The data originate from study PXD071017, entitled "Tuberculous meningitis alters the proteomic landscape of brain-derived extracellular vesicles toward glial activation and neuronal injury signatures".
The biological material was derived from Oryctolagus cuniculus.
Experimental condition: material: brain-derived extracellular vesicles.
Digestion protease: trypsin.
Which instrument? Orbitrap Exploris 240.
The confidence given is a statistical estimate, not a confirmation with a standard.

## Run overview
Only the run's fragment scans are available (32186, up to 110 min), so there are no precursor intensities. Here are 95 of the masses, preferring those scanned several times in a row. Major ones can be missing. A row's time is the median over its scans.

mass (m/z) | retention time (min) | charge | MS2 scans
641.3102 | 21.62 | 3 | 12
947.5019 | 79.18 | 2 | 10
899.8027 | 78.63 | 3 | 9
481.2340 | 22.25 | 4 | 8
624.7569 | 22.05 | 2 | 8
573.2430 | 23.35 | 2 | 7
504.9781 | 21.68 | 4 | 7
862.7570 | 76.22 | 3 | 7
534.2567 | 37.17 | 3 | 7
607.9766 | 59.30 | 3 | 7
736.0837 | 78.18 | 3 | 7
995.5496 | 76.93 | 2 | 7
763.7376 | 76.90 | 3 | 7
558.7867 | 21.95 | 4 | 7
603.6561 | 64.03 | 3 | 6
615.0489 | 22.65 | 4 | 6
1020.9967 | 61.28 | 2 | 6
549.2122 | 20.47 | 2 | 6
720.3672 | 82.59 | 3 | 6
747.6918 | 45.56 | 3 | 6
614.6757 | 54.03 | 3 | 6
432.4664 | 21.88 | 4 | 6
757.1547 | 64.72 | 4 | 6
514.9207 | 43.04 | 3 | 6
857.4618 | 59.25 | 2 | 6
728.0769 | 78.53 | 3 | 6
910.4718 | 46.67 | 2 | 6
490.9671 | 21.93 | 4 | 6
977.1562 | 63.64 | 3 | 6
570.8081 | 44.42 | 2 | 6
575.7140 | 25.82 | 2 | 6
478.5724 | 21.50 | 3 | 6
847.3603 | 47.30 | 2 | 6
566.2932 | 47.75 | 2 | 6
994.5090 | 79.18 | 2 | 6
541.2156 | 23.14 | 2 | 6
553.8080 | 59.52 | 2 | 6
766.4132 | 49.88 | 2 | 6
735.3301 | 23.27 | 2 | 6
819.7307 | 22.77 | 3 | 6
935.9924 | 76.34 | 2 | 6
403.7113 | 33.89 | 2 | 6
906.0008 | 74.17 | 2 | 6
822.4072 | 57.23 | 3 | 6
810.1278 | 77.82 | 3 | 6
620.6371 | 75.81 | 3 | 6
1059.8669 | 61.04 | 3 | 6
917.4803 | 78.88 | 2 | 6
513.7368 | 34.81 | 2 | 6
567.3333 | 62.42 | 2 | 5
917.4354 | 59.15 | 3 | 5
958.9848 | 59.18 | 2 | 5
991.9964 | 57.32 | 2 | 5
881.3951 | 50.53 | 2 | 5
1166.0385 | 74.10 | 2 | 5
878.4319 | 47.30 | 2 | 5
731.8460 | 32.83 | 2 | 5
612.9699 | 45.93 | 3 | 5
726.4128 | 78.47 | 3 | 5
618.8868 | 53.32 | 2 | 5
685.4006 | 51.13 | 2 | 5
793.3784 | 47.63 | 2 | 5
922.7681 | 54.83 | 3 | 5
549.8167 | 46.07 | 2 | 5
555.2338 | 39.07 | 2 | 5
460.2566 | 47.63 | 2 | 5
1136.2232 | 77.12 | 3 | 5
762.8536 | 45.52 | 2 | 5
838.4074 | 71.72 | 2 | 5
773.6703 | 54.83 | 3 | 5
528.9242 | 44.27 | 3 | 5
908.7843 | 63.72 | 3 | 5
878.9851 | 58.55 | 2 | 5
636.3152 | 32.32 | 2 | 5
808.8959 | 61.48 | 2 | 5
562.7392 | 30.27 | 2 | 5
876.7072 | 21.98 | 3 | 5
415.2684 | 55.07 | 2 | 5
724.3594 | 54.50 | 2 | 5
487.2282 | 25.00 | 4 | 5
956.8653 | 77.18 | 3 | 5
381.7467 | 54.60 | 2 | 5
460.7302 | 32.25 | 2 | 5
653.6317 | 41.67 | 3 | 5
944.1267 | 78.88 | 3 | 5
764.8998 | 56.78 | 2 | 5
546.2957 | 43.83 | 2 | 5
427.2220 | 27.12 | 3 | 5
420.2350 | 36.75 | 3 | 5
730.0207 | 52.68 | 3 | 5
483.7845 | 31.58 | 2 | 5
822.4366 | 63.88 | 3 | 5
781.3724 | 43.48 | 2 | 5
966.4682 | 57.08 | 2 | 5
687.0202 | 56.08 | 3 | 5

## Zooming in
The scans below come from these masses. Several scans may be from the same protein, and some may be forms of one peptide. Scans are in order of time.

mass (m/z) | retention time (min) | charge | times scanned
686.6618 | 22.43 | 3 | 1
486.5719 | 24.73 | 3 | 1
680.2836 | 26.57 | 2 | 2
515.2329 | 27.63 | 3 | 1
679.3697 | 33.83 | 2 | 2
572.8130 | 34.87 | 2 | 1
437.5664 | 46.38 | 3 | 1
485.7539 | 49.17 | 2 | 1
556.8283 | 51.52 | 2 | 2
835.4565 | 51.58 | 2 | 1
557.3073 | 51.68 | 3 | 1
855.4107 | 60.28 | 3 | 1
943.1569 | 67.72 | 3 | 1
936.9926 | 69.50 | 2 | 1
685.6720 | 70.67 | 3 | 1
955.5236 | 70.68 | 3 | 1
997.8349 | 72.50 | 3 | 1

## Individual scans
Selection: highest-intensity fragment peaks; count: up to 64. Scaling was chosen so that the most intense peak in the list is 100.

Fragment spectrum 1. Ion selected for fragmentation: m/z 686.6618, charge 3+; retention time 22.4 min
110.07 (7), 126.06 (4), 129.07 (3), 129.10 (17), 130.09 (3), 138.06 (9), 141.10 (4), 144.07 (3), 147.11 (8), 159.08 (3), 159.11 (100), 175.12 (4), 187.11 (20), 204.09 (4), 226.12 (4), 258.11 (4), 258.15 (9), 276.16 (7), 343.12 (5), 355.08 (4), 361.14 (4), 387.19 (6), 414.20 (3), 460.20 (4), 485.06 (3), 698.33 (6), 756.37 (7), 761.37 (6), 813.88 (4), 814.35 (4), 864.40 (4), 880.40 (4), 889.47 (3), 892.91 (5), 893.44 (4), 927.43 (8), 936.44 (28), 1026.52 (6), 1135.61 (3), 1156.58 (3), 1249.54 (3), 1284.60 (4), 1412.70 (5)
Annotated peaks: y1 (147.11); y2 (276.16); y6 (761.37); y7 (889.47); y8 (1026.52); y10 (1284.60); y12++ (756.37); y13++ (813.88); y14++ (864.40); y15++ (892.91); y16++ (936.44); b2 (187.11); y1-H2O (129.10); y1-NH3 (130.09); y2-H2O (258.15); y3-H2O (387.19); y11-NH3++ (698.33); y16-H2O++ (927.43); b5-H2O (414.20); a2 (159.11); internal-GT (159.08); internal-QE (258.11); internal-SGTD (361.14); imm. H (110.07)
Peptide call: SVSGTDVQEEHKEQVEEK, confident
Protein: Nuclear autoantigenic sperm protein (NASP, G1U8I5)

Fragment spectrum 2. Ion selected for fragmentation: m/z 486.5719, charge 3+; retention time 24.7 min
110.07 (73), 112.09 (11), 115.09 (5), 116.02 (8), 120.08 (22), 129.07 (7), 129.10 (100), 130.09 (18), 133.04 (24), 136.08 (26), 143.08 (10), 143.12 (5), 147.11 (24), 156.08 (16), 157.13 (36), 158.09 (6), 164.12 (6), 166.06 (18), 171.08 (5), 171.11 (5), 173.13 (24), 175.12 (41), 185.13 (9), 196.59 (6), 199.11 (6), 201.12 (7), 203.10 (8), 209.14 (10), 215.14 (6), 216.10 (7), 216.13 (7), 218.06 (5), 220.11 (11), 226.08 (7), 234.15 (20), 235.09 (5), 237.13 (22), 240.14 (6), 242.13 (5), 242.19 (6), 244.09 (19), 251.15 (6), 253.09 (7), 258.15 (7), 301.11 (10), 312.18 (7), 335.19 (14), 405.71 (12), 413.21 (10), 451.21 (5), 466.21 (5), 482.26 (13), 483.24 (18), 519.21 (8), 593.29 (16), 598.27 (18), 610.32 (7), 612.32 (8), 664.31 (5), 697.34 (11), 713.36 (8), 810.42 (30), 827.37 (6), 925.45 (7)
Annotated peaks: y1 (147.11); y3 (413.21); y5 (612.32); y6 (713.36); y7 (810.42); y7++ (405.71); b2 (185.13); y1-H2O (129.10); y1-NH3 (130.09); y2-H2O (258.15); a2 (157.13); internal-NEG (301.11); internal-PTAQHE (664.31); imm. H (110.07); imm. Y (136.08)
Peptide call: ALNEGYPTAQHEK, confident
Protein: Very long-chain specific acyl-CoA dehydrogenase, mitochondrial (ACADVL, G1SS41)
Probable co-eluting peptide: VHLENM[Oxidation]GSHDIVDGNHR (4+, m/z 487.23): y1 (175.12); b2 (237.13); y2 (312.18); y4 (483.24); y5 (598.27); y6 (697.34); y8 (925.45)

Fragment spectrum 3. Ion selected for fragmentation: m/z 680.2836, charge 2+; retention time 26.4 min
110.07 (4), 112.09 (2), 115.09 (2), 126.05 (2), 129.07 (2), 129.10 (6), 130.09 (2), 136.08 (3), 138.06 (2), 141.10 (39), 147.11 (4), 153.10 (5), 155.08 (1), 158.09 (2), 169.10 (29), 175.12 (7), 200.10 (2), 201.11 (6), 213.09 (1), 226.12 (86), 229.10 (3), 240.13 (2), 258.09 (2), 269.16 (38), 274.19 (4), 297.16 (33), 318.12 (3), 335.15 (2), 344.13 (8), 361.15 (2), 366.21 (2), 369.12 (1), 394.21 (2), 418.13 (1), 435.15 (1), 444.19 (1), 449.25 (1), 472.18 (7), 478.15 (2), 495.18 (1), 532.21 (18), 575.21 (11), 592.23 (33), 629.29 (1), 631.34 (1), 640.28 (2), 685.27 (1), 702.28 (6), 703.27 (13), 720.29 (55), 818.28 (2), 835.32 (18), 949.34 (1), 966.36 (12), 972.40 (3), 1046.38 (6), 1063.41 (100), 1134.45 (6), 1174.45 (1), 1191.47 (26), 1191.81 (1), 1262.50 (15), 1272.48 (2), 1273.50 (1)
Annotated peaks: nothing assigned
Peptide call: unassigned

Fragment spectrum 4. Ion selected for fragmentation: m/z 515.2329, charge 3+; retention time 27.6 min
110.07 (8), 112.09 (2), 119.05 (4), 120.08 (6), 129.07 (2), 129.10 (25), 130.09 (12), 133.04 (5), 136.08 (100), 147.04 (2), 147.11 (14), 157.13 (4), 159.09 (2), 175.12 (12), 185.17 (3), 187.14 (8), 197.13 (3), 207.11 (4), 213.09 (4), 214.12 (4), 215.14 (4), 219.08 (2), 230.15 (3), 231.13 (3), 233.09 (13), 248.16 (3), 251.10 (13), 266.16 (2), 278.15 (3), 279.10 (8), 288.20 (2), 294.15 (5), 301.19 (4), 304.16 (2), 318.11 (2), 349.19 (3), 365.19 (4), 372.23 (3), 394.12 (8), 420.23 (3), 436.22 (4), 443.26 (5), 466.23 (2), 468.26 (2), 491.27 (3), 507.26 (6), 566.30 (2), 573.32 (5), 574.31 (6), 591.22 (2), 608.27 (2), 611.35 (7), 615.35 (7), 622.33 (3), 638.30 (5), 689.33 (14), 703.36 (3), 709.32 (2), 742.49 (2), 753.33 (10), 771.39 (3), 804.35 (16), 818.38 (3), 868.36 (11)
Annotated peaks: y1 (147.11); y2 (248.16); y5 (573.32); b2 (266.16); y1-H2O (129.10); y1-NH3 (130.09); y2-H2O (230.15); imm. H (110.07); imm. C(cam) (133.04); imm. W (159.09)
Peptide call: KHWEDC[Carbamidomethyl]DPDLTK, fairly confident
Protein: Histidine-rich glycoprotein (HRG, Q28640)

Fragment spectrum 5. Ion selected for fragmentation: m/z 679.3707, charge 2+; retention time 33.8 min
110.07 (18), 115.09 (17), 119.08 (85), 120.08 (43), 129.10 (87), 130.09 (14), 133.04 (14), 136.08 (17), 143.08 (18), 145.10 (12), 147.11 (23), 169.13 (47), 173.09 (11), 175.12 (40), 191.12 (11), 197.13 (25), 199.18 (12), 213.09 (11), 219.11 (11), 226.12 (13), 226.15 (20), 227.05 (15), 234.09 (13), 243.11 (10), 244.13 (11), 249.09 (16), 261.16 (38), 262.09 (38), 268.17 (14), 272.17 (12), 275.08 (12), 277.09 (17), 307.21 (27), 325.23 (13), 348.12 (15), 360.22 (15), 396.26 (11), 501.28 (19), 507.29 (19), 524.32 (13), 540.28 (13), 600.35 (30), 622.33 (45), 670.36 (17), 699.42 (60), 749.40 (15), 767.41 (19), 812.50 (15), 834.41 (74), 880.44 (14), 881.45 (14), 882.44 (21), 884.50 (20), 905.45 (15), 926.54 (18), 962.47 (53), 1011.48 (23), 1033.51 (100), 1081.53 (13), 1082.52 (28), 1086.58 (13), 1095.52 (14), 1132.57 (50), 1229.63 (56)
Annotated peaks: y1 (175.12); y5 (622.33); y7 (834.41); y8 (905.45); y9 (962.47); y10 (1033.51); y11 (1132.57); y12 (1229.63); b2 (226.15); b3 (325.23); b4 (396.26); b6 (524.32); b3-H2O (307.21); b6-NH3 (507.29); prec-H2O++ (670.36); internal-GAP (226.12); internal-PVA (268.17); imm. F (120.08)
Peptide call: KPVAGAPDVSFNR, fairly confident
Protein: COP9 signalosome complex subunit 8 (COPS8, A0A5F9CY75)
Probable co-eluting peptide: AAEC[Carbamidomethyl]NIVVTQPR (2+, m/z 679.35): b2 (143.08); y2 (272.17); y4 (501.28); y5 (600.35); y6 (699.42); y7 (812.50); y8 (926.54); y9 (1086.58)

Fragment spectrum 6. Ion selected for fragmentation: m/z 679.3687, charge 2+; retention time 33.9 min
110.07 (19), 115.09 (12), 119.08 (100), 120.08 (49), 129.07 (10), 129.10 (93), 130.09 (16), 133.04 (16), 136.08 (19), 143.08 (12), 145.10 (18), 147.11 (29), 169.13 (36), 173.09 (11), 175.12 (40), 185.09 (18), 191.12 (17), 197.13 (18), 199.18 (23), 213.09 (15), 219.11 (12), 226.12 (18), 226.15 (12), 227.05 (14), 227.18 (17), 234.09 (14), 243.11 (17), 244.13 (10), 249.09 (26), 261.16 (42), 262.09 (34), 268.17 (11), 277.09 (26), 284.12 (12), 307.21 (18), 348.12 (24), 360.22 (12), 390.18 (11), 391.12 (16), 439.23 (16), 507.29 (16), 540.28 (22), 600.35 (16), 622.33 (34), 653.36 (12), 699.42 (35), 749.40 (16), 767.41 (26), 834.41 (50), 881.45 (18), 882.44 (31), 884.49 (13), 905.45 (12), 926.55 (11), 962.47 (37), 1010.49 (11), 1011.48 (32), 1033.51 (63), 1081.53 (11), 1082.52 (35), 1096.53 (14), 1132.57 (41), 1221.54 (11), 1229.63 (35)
Same precursor as scan 5 and at about the same time. The peaks in common include that scan's y1, y5, y7, y8, y9, y10, y11 and y12.
Annotated peaks: y1 (175.12); y5 (622.33); y7 (834.41); y8 (905.45); y9 (962.47); y10 (1033.51); y11 (1132.57); y12 (1229.63); b2 (226.15); b3-H2O (307.21); b6-NH3 (507.29); internal-GAP (226.12); internal-PVA (268.17); internal-APD (284.12); imm. F (120.08)
Peptide call: KPVAGAPDVSFNR, fairly confident
Protein: COP9 signalosome complex subunit 8 (COPS8, A0A5F9CY75)

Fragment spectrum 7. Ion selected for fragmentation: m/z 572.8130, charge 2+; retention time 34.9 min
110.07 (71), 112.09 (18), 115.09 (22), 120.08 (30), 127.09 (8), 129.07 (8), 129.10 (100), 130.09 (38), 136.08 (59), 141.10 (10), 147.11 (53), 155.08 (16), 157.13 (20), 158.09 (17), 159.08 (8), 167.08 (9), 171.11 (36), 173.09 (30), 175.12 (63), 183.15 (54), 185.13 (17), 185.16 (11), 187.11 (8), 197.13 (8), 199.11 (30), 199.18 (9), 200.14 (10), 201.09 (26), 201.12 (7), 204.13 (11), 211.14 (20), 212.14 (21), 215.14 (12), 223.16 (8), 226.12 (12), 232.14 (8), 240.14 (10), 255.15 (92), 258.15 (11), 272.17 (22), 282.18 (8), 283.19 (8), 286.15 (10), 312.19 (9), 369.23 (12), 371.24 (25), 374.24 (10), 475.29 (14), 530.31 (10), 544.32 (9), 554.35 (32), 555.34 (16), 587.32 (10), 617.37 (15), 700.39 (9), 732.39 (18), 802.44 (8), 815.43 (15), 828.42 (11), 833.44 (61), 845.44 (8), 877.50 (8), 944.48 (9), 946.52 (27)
Annotated peaks: y1 (147.11); y4 (374.24); y5 (475.29); y7 (617.37); y8 (732.39); y9 (833.44); y10 (946.52); b2 (199.11); b3 (312.19); y1-H2O (129.10); y1-NH3 (130.09); y9-H2O (815.43); a2 (171.11)
Peptide call: TPITDAATGAVK, confident
Protein: Very long-chain specific acyl-CoA dehydrogenase, mitochondrial (ACADVL, G1SS41)

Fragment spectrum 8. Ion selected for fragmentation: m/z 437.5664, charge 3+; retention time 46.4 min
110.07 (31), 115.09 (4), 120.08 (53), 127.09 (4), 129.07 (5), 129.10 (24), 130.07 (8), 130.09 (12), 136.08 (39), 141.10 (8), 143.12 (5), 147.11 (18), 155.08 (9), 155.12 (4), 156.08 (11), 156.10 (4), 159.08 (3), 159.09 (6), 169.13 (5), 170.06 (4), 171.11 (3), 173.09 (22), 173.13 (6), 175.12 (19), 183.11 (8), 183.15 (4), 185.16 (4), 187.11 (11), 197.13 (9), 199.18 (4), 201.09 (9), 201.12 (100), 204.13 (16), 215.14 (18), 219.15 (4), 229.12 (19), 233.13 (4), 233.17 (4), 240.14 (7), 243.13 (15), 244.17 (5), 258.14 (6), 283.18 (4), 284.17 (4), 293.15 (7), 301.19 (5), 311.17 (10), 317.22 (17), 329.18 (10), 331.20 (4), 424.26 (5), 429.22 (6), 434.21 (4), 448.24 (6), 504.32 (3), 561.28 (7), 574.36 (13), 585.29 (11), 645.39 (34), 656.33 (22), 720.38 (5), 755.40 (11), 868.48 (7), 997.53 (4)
Annotated peaks: y1 (175.12); y3 (448.24); y4 (585.29); y4++ (293.15); y5 (656.33); y6 (755.40); y7 (868.48); y8 (997.53); b2 (201.09); a2 (173.09); imm. H (110.07)
Peptide call: AELELVAHLC[Carbamidomethyl]R, confident
Protein: Kynurenine--oxoglutarate transaminase 1 (KYAT1, A0A5F9CE90)

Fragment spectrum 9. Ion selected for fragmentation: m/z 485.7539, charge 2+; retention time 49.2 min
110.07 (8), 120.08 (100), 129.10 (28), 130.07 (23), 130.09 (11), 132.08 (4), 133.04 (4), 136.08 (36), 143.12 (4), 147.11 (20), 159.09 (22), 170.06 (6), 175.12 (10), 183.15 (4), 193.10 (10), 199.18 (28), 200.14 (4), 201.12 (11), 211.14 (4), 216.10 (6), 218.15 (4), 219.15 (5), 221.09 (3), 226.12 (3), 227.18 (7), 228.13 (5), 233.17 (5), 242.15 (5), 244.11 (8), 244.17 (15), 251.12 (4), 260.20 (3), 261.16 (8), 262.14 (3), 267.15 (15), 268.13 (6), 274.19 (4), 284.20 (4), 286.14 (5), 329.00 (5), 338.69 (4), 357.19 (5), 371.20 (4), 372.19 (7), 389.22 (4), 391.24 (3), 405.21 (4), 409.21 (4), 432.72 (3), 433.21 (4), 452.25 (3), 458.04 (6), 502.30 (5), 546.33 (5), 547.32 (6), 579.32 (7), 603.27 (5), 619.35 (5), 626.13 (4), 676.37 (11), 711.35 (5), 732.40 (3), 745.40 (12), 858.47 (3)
Annotated peaks: y1 (147.11); y2 (244.17); y3 (391.24); y5 (579.32); y6 (676.37); y6++ (338.69); y1-H2O (129.10); y1-NH3 (130.09); a2 (267.15); internal-PST-H2O (268.13); internal-PST (286.14); internal-FPST (433.21); imm. F (120.08)
Peptide call: FFPSTFPK, confident
Protein: Histidine-rich glycoprotein (HRG, Q28640)

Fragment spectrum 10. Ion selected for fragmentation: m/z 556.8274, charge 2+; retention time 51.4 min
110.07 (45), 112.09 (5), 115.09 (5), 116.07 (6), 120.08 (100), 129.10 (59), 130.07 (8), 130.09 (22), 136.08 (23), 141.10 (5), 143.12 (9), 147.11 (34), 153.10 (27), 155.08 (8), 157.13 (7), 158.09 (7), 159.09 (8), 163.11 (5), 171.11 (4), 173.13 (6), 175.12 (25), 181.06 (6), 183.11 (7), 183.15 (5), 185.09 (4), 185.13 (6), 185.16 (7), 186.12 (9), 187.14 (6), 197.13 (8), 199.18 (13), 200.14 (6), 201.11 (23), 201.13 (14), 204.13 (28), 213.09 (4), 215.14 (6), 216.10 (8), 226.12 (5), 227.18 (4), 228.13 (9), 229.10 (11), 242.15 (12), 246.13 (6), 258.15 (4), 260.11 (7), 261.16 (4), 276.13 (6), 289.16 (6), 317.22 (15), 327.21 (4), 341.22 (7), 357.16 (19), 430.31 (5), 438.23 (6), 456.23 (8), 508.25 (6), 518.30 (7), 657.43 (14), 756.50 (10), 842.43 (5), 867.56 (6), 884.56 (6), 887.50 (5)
Annotated peaks: y1 (147.11); y2 (204.13); y3 (317.22); y4 (430.31); y7 (657.43); y8 (756.50); y9 (884.56); b2 (229.10); b3 (357.16); b4 (456.23); y1-H2O (129.10); y1-NH3 (130.09); y2-H2O (186.12); a2 (201.11); internal-VGA (228.13); internal-GAL (242.15); internal-QVV (327.21); internal-VGAL (341.22)
Peptide call: PMQVVGALIGK, confident
Protein: COP9 signalosome complex subunit 6 (COPS6, G1SD02)

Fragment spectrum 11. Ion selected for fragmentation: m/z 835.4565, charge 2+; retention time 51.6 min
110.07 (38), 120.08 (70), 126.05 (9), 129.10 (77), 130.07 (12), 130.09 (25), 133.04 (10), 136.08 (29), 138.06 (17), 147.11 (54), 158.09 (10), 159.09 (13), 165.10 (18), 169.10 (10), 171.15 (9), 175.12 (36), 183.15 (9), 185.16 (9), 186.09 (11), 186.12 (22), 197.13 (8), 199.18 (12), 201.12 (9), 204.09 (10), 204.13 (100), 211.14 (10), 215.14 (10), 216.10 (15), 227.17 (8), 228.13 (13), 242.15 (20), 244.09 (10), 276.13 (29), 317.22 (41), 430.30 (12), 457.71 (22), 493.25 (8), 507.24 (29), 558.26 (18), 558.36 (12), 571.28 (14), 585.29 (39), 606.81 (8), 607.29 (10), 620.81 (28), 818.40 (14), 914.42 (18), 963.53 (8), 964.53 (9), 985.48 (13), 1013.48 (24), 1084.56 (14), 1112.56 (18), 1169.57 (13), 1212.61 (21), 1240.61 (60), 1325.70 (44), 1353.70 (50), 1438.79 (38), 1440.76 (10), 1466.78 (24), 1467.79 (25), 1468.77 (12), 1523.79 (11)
Relative to scan 10, the neutral mass is about 557.26 Da heavier. The peaks in common include scan 10's y1, y2, y3 and y4. Moved by the same mass: that scan's b3 to 914.42 (b8 here), b4 to 1013.48 (b9 here).
Annotated peaks: y1 (147.11); y2 (204.13); y3 (317.22); y4 (430.30); y6 (558.36); b2 (216.10); b5 (558.26); b8 (914.42); b8++ (457.71); b9 (1013.48); b9++ (507.24); b10 (1112.56); b11 (1169.57); b11++ (585.29); b12 (1240.61); b12++ (620.81); b13 (1353.70); b14 (1466.78); b15 (1523.79); y1-H2O (129.10); y1-NH3 (130.09); y2-H2O (186.12); a10 (1084.56); a12 (1212.61); a13 (1325.70); a14 (1438.79); internal-LI-CO (199.18); internal-LI (227.17); internal-QV (228.13); internal-GAL (242.15); b14 iso1 (1467.79)
Peptide call: SQEGRPMQVVGALIGK, confident
Protein: COP9 signalosome complex subunit 6 (COPS6, G1SD02)

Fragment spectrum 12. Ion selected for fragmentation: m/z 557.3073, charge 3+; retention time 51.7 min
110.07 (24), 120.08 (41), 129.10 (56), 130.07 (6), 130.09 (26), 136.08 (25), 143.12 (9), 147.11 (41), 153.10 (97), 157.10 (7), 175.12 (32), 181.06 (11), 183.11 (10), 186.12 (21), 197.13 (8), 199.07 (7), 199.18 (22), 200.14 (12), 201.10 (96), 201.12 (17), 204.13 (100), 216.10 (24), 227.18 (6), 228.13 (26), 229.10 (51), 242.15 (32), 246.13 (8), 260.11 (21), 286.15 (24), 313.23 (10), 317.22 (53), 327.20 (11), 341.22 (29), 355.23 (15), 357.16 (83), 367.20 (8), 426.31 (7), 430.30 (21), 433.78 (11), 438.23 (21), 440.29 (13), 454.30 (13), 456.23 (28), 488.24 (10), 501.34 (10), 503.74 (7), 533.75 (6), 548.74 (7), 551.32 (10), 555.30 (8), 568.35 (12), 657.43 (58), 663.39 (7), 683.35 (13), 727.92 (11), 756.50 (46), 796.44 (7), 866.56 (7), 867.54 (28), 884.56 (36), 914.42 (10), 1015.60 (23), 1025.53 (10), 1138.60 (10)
Same neutral mass as scan 11, at another charge and at about the same time. Recurring here: that scan's b2, b8, y1, y2, y3 and y4.
Annotated peaks: y1 (147.11); y2 (204.13); y3 (317.22); y4 (430.30); y5 (501.34); y7 (657.43); y8 (756.50); y9 (884.56); y10 (1015.60); y13++ (663.39); y14++ (727.92); b2 (216.10); b8 (914.42); y1-H2O (129.10); y1-NH3 (130.09); y2-H2O (186.12); y9-NH3 (867.54); b2-NH3 (199.07); internal-VGA (228.13); internal-GAL (242.15); internal-QVV (327.20); internal-VGAL (341.22); internal-GALI (355.23); internal-PMQ (357.16); internal-PMQV (456.23); internal-PMQVV (555.30)
Peptide call: SQEGRPMQVVGALIGK, confident
Protein: COP9 signalosome complex subunit 6 (COPS6, G1SD02)

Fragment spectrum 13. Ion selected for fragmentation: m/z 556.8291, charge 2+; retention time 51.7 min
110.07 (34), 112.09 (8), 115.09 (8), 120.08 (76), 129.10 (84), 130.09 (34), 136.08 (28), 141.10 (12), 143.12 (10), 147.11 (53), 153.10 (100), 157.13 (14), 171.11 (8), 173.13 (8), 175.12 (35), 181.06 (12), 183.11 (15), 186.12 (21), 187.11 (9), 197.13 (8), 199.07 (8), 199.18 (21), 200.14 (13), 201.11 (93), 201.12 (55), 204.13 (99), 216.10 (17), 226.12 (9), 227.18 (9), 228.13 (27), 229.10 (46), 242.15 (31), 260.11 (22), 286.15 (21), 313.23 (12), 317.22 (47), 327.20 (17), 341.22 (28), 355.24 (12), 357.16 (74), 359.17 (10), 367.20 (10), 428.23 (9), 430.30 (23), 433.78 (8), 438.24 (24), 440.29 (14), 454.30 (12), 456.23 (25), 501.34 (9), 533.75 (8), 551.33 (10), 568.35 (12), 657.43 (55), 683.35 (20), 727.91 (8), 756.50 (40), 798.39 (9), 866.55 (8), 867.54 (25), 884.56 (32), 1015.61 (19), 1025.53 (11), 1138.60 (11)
Same precursor as scan 10 and at about the same time. The peaks in common include scan 10's b4, y1, y2, y3, y4, y7, y8 and y9.
Annotated peaks: y1 (147.11); y2 (204.13); y3 (317.22); y4 (430.30); y5 (501.34); y7 (657.43); y8 (756.50); y9 (884.56); y10 (1015.61); b2 (229.10); b3 (357.16); b4 (456.23); b7 (683.35); y1-H2O (129.10); y1-NH3 (130.09); y2-H2O (186.12); y2-NH3 (187.11); y9-NH3 (867.54); a2 (201.11); a4 (428.23); internal-IG-CO (143.12); internal-IG (171.11); internal-LI-CO (199.18); internal-QV-CO (200.14); internal-LI (227.18); internal-QV (228.13); internal-GAL (242.15); internal-MQ (260.11); internal-QVV (327.20); internal-VGAL (341.22); internal-GALI (355.24); internal-MQV (359.17)
Peptide call: PMQVVGALIGK, confident
Protein: COP9 signalosome complex subunit 6 (COPS6, G1SD02)

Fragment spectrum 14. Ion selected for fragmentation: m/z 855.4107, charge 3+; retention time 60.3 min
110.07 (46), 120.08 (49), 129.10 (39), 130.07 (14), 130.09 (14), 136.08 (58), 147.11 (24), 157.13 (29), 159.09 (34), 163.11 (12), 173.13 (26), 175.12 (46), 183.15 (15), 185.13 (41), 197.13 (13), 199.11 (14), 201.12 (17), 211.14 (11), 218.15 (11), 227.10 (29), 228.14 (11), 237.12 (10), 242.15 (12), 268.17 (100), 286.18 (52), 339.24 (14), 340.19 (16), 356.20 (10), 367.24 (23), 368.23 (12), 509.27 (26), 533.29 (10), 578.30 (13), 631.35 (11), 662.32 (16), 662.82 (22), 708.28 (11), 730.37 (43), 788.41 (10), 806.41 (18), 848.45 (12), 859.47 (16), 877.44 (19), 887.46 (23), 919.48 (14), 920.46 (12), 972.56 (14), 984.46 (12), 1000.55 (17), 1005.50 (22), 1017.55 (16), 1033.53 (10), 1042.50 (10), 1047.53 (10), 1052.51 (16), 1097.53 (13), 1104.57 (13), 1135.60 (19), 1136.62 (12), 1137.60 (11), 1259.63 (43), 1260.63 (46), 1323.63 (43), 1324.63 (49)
Annotated peaks: y1 (175.12); y6 (730.37); y7 (877.44); y8 (1005.50); y9 (1104.57); y18++ (1097.53); b7 (806.41); b7-H2O (788.41); imm. H (110.07); imm. F (120.08); imm. Y (136.08)
Peptide call: ELQHLGQPC[Carbamidomethyl]SYFVQFPQAMQR, fairly confident
Protein: Kynurenine--oxoglutarate transaminase 1 (KYAT1, A0A5F9CE90)

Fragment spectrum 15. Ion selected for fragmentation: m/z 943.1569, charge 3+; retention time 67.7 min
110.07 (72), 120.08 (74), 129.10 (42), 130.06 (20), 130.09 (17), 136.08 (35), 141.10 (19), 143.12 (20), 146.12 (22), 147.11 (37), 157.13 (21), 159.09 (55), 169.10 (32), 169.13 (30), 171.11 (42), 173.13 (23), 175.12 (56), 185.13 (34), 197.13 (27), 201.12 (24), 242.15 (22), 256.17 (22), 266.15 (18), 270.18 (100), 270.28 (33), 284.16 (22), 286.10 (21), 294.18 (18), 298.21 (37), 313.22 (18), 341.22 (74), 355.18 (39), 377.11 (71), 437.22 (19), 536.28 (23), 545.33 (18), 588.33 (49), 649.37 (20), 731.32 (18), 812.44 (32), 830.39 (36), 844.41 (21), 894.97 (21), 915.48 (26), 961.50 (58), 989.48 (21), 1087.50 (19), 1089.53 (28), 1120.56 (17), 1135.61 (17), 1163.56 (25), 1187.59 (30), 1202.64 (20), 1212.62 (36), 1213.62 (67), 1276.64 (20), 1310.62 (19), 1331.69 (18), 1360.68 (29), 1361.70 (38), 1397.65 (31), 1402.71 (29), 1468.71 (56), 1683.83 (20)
Annotated peaks: y1 (175.12); y4 (588.33); y11 (1468.71); y13 (1683.83); y15++ (989.48); y17++ (1089.53); y19++ (1187.59); b2 (171.11); b3 (270.18); b4 (341.22); a2 (143.12); a4 (313.22); internal-PVS-H2O (266.15); internal-PVS (284.16); imm. H (110.07); imm. F (120.08); imm. Y (136.08)
Peptide call: GLVAIPVSIFFSQPQQQHFDHYIR, fairly confident
Protein: Kynurenine--oxoglutarate transaminase 1 (KYAT1, A0A5F9CE90)

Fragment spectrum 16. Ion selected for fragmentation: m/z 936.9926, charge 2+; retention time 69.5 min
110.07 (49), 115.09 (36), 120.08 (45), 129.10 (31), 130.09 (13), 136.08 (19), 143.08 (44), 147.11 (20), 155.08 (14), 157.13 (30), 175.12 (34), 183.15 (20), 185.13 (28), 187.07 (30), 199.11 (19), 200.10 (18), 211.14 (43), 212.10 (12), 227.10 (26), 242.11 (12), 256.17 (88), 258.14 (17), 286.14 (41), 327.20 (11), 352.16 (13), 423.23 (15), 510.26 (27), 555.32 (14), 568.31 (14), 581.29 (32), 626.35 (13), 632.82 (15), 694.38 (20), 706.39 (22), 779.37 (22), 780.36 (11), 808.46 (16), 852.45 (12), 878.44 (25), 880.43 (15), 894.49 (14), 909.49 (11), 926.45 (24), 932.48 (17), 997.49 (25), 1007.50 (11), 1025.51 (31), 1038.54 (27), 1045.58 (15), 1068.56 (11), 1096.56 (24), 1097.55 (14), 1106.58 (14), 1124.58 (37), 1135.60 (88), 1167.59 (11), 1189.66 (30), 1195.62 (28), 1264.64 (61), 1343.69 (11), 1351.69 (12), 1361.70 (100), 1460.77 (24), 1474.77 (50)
Annotated peaks: y1 (175.12); y6 (706.39); y9 (1038.54); y11++ (632.82); y13 (1474.77); b2 (187.07); b3 (286.14); b13 (1351.69); a3 (258.14); imm. F (120.08)
Peptide call: GEVLPLPEANFPSFSLR, confident
Protein: a variant or close relative of Histidine-rich glycoprotein (HRG, Q28640)

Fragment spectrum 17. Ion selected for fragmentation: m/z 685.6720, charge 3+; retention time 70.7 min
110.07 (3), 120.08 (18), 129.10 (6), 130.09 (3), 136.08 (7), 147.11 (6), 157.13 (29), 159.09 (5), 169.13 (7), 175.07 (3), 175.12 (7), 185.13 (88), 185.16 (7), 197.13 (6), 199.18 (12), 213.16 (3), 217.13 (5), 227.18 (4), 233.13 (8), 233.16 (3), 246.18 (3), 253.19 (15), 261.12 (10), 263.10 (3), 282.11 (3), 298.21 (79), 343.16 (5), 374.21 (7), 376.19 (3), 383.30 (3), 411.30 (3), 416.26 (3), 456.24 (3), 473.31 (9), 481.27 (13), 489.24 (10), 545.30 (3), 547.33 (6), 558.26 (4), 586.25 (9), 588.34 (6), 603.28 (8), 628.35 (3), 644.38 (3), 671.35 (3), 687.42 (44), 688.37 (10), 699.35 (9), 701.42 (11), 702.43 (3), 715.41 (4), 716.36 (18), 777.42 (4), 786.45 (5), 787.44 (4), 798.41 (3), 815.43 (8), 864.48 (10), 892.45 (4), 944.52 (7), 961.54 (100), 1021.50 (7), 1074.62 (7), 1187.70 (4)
Annotated peaks: y1 (147.11); y4 (547.33); y6 (777.42); y7 (892.45); y8 (1021.50); y1-H2O (129.10); y1-NH3 (130.09); y3-NH3++ (217.13); b3-H2O (282.11); a2 (175.07); imm. F (120.08)
Peptide call: DSPVLFDFIEDTEPFRK, fairly confident
Protein: Histidine-rich glycoprotein (HRG, Q28640)
Probable co-eluting peptide: ALLIPYLDNLVK (2+, m/z 686.42): b2 (185.13); y2 (246.18); b3 (298.21); b4 (411.30); y4 (473.31); y5 (588.34); y6 (701.42); y7 (864.48); y8 (961.54); y9 (1074.62); y10 (1187.70)

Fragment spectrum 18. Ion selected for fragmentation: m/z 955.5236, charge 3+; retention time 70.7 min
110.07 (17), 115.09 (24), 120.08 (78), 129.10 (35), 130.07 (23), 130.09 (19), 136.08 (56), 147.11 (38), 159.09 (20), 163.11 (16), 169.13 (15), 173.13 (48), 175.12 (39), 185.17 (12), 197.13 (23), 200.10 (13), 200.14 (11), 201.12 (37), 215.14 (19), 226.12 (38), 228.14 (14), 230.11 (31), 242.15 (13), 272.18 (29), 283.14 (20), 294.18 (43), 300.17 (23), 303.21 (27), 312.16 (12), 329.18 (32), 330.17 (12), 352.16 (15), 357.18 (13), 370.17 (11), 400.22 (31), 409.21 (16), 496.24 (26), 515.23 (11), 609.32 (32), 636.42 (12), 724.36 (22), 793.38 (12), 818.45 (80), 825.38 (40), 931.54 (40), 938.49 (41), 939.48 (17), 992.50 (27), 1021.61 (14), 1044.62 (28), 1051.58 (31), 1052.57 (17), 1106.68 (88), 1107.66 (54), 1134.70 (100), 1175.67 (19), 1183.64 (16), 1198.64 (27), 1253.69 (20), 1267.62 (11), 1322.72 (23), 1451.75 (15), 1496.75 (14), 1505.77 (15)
Annotated peaks: y1 (147.11); y2 (294.18); y3 (409.21); y4 (496.24); y5 (609.32); y6 (724.36); y8 (938.49); y9 (1051.58); y10 (1198.64); y13 (1505.77); y21++ (1183.64); b2 (201.12); b3 (329.18); b4 (400.22); b10 (1021.61); b11 (1134.70); y1-H2O (129.10); y1-NH3 (130.09); b3-NH3 (312.16); a2 (173.13); internal-PV-CO (169.13); internal-PV (197.13); internal-QA (200.10); internal-IT (215.14); internal-PQ (226.12); internal-AVG (228.14); internal-LQ (242.15); internal-PQG (283.14); internal-PQGS (370.17); imm. F (120.08); imm. Y (136.08)
Peptide call: SLQAVGLRPVIPQGSYFLITDISDFK, confident
Protein: Kynurenine--oxoglutarate transaminase 1 (KYAT1, A0A5F9CE90)

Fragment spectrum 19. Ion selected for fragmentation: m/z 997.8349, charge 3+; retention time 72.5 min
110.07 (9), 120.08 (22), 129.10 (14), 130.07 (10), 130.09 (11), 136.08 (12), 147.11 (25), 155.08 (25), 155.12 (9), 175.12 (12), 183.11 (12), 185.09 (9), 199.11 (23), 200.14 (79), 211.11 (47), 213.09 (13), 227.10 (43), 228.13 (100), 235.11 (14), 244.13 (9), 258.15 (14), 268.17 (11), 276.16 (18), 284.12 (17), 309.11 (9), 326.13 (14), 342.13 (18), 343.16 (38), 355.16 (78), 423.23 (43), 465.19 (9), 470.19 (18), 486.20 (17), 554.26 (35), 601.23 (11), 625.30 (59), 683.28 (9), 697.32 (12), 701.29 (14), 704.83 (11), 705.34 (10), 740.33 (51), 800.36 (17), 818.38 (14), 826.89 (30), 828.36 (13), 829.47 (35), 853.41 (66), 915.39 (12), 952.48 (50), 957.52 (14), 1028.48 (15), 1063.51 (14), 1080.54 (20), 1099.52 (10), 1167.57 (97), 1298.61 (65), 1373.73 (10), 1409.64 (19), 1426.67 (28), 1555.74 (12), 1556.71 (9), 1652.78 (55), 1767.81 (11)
Annotated peaks: y1 (175.12); y7 (829.47); y8 (957.52); y12 (1373.73); a2 (235.11); imm. H (110.07); imm. F (120.08); imm. Y (136.08)
Peptide call: DFPGIYTTISAHQWSETVQPIMEALR with an M+1 precursor, tentative
Protein: COP9 signalosome complex subunit 8 (COPS8, A0A5F9CY75), if the peptide is right

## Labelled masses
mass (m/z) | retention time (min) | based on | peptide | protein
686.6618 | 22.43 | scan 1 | SVSGTDVQEEHKEQVEEK | NASP
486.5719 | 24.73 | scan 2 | ALNEGYPTAQHEK | ACADVL
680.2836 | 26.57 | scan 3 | unknown | -
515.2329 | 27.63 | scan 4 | KHWEDC[Carbamidomethyl]DPDLTK | HRG
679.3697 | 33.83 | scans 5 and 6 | KPVAGAPDVSFNR | COPS8
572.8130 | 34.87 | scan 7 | TPITDAATGAVK | ACADVL
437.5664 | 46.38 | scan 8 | AELELVAHLC[Carbamidomethyl]R | KYAT1
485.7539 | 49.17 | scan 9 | FFPSTFPK | HRG
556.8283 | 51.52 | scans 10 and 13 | PMQVVGALIGK | COPS6
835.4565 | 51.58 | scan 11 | SQEGRPMQVVGALIGK | COPS6
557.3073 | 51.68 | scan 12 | SQEGRPMQVVGALIGK | COPS6
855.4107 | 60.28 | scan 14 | ELQHLGQPC[Carbamidomethyl]SYFVQFPQAMQR | KYAT1
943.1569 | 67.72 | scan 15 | GLVAIPVSIFFSQPQQQHFDHYIR | KYAT1
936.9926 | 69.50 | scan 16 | GEVLPLPEANFPSFSLR | a variant or close relative of HRG
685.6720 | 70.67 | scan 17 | DSPVLFDFIEDTEPFRK | HRG
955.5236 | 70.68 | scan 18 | SLQAVGLRPVIPQGSYFLITDISDFK | KYAT1
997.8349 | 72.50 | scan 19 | DFPGIYTTISAHQWSETVQPIMEALR with an M+1 precursor (uncertain) | COPS8, if the peptide is right

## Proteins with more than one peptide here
- Scans 2 and 7: 2 peptides of Very long-chain specific acyl-CoA dehydrogenase, mitochondrial (ACADVL, G1SS41). These scans cover residues 264-275 and 587-599 of its 746 residues.
- Scans 4, 9, 16 and 17: 4 peptides of Histidine-rich glycoprotein (HRG, Q28640) or of its close relatives.
- Scans 8, 14, 15 and 18: 4 peptides of Kynurenine--oxoglutarate transaminase 1 (KYAT1, A0A5F9CE90). These scans cover residues 433-443, 534-554, 562-587 and 614-637 of its 663 residues.
- Scans 10, 11, 12 and 13: 2 peptides of COP9 signalosome complex subunit 6 (COPS6, G1SD02). These scans cover residues 57-72 of its 324 residues.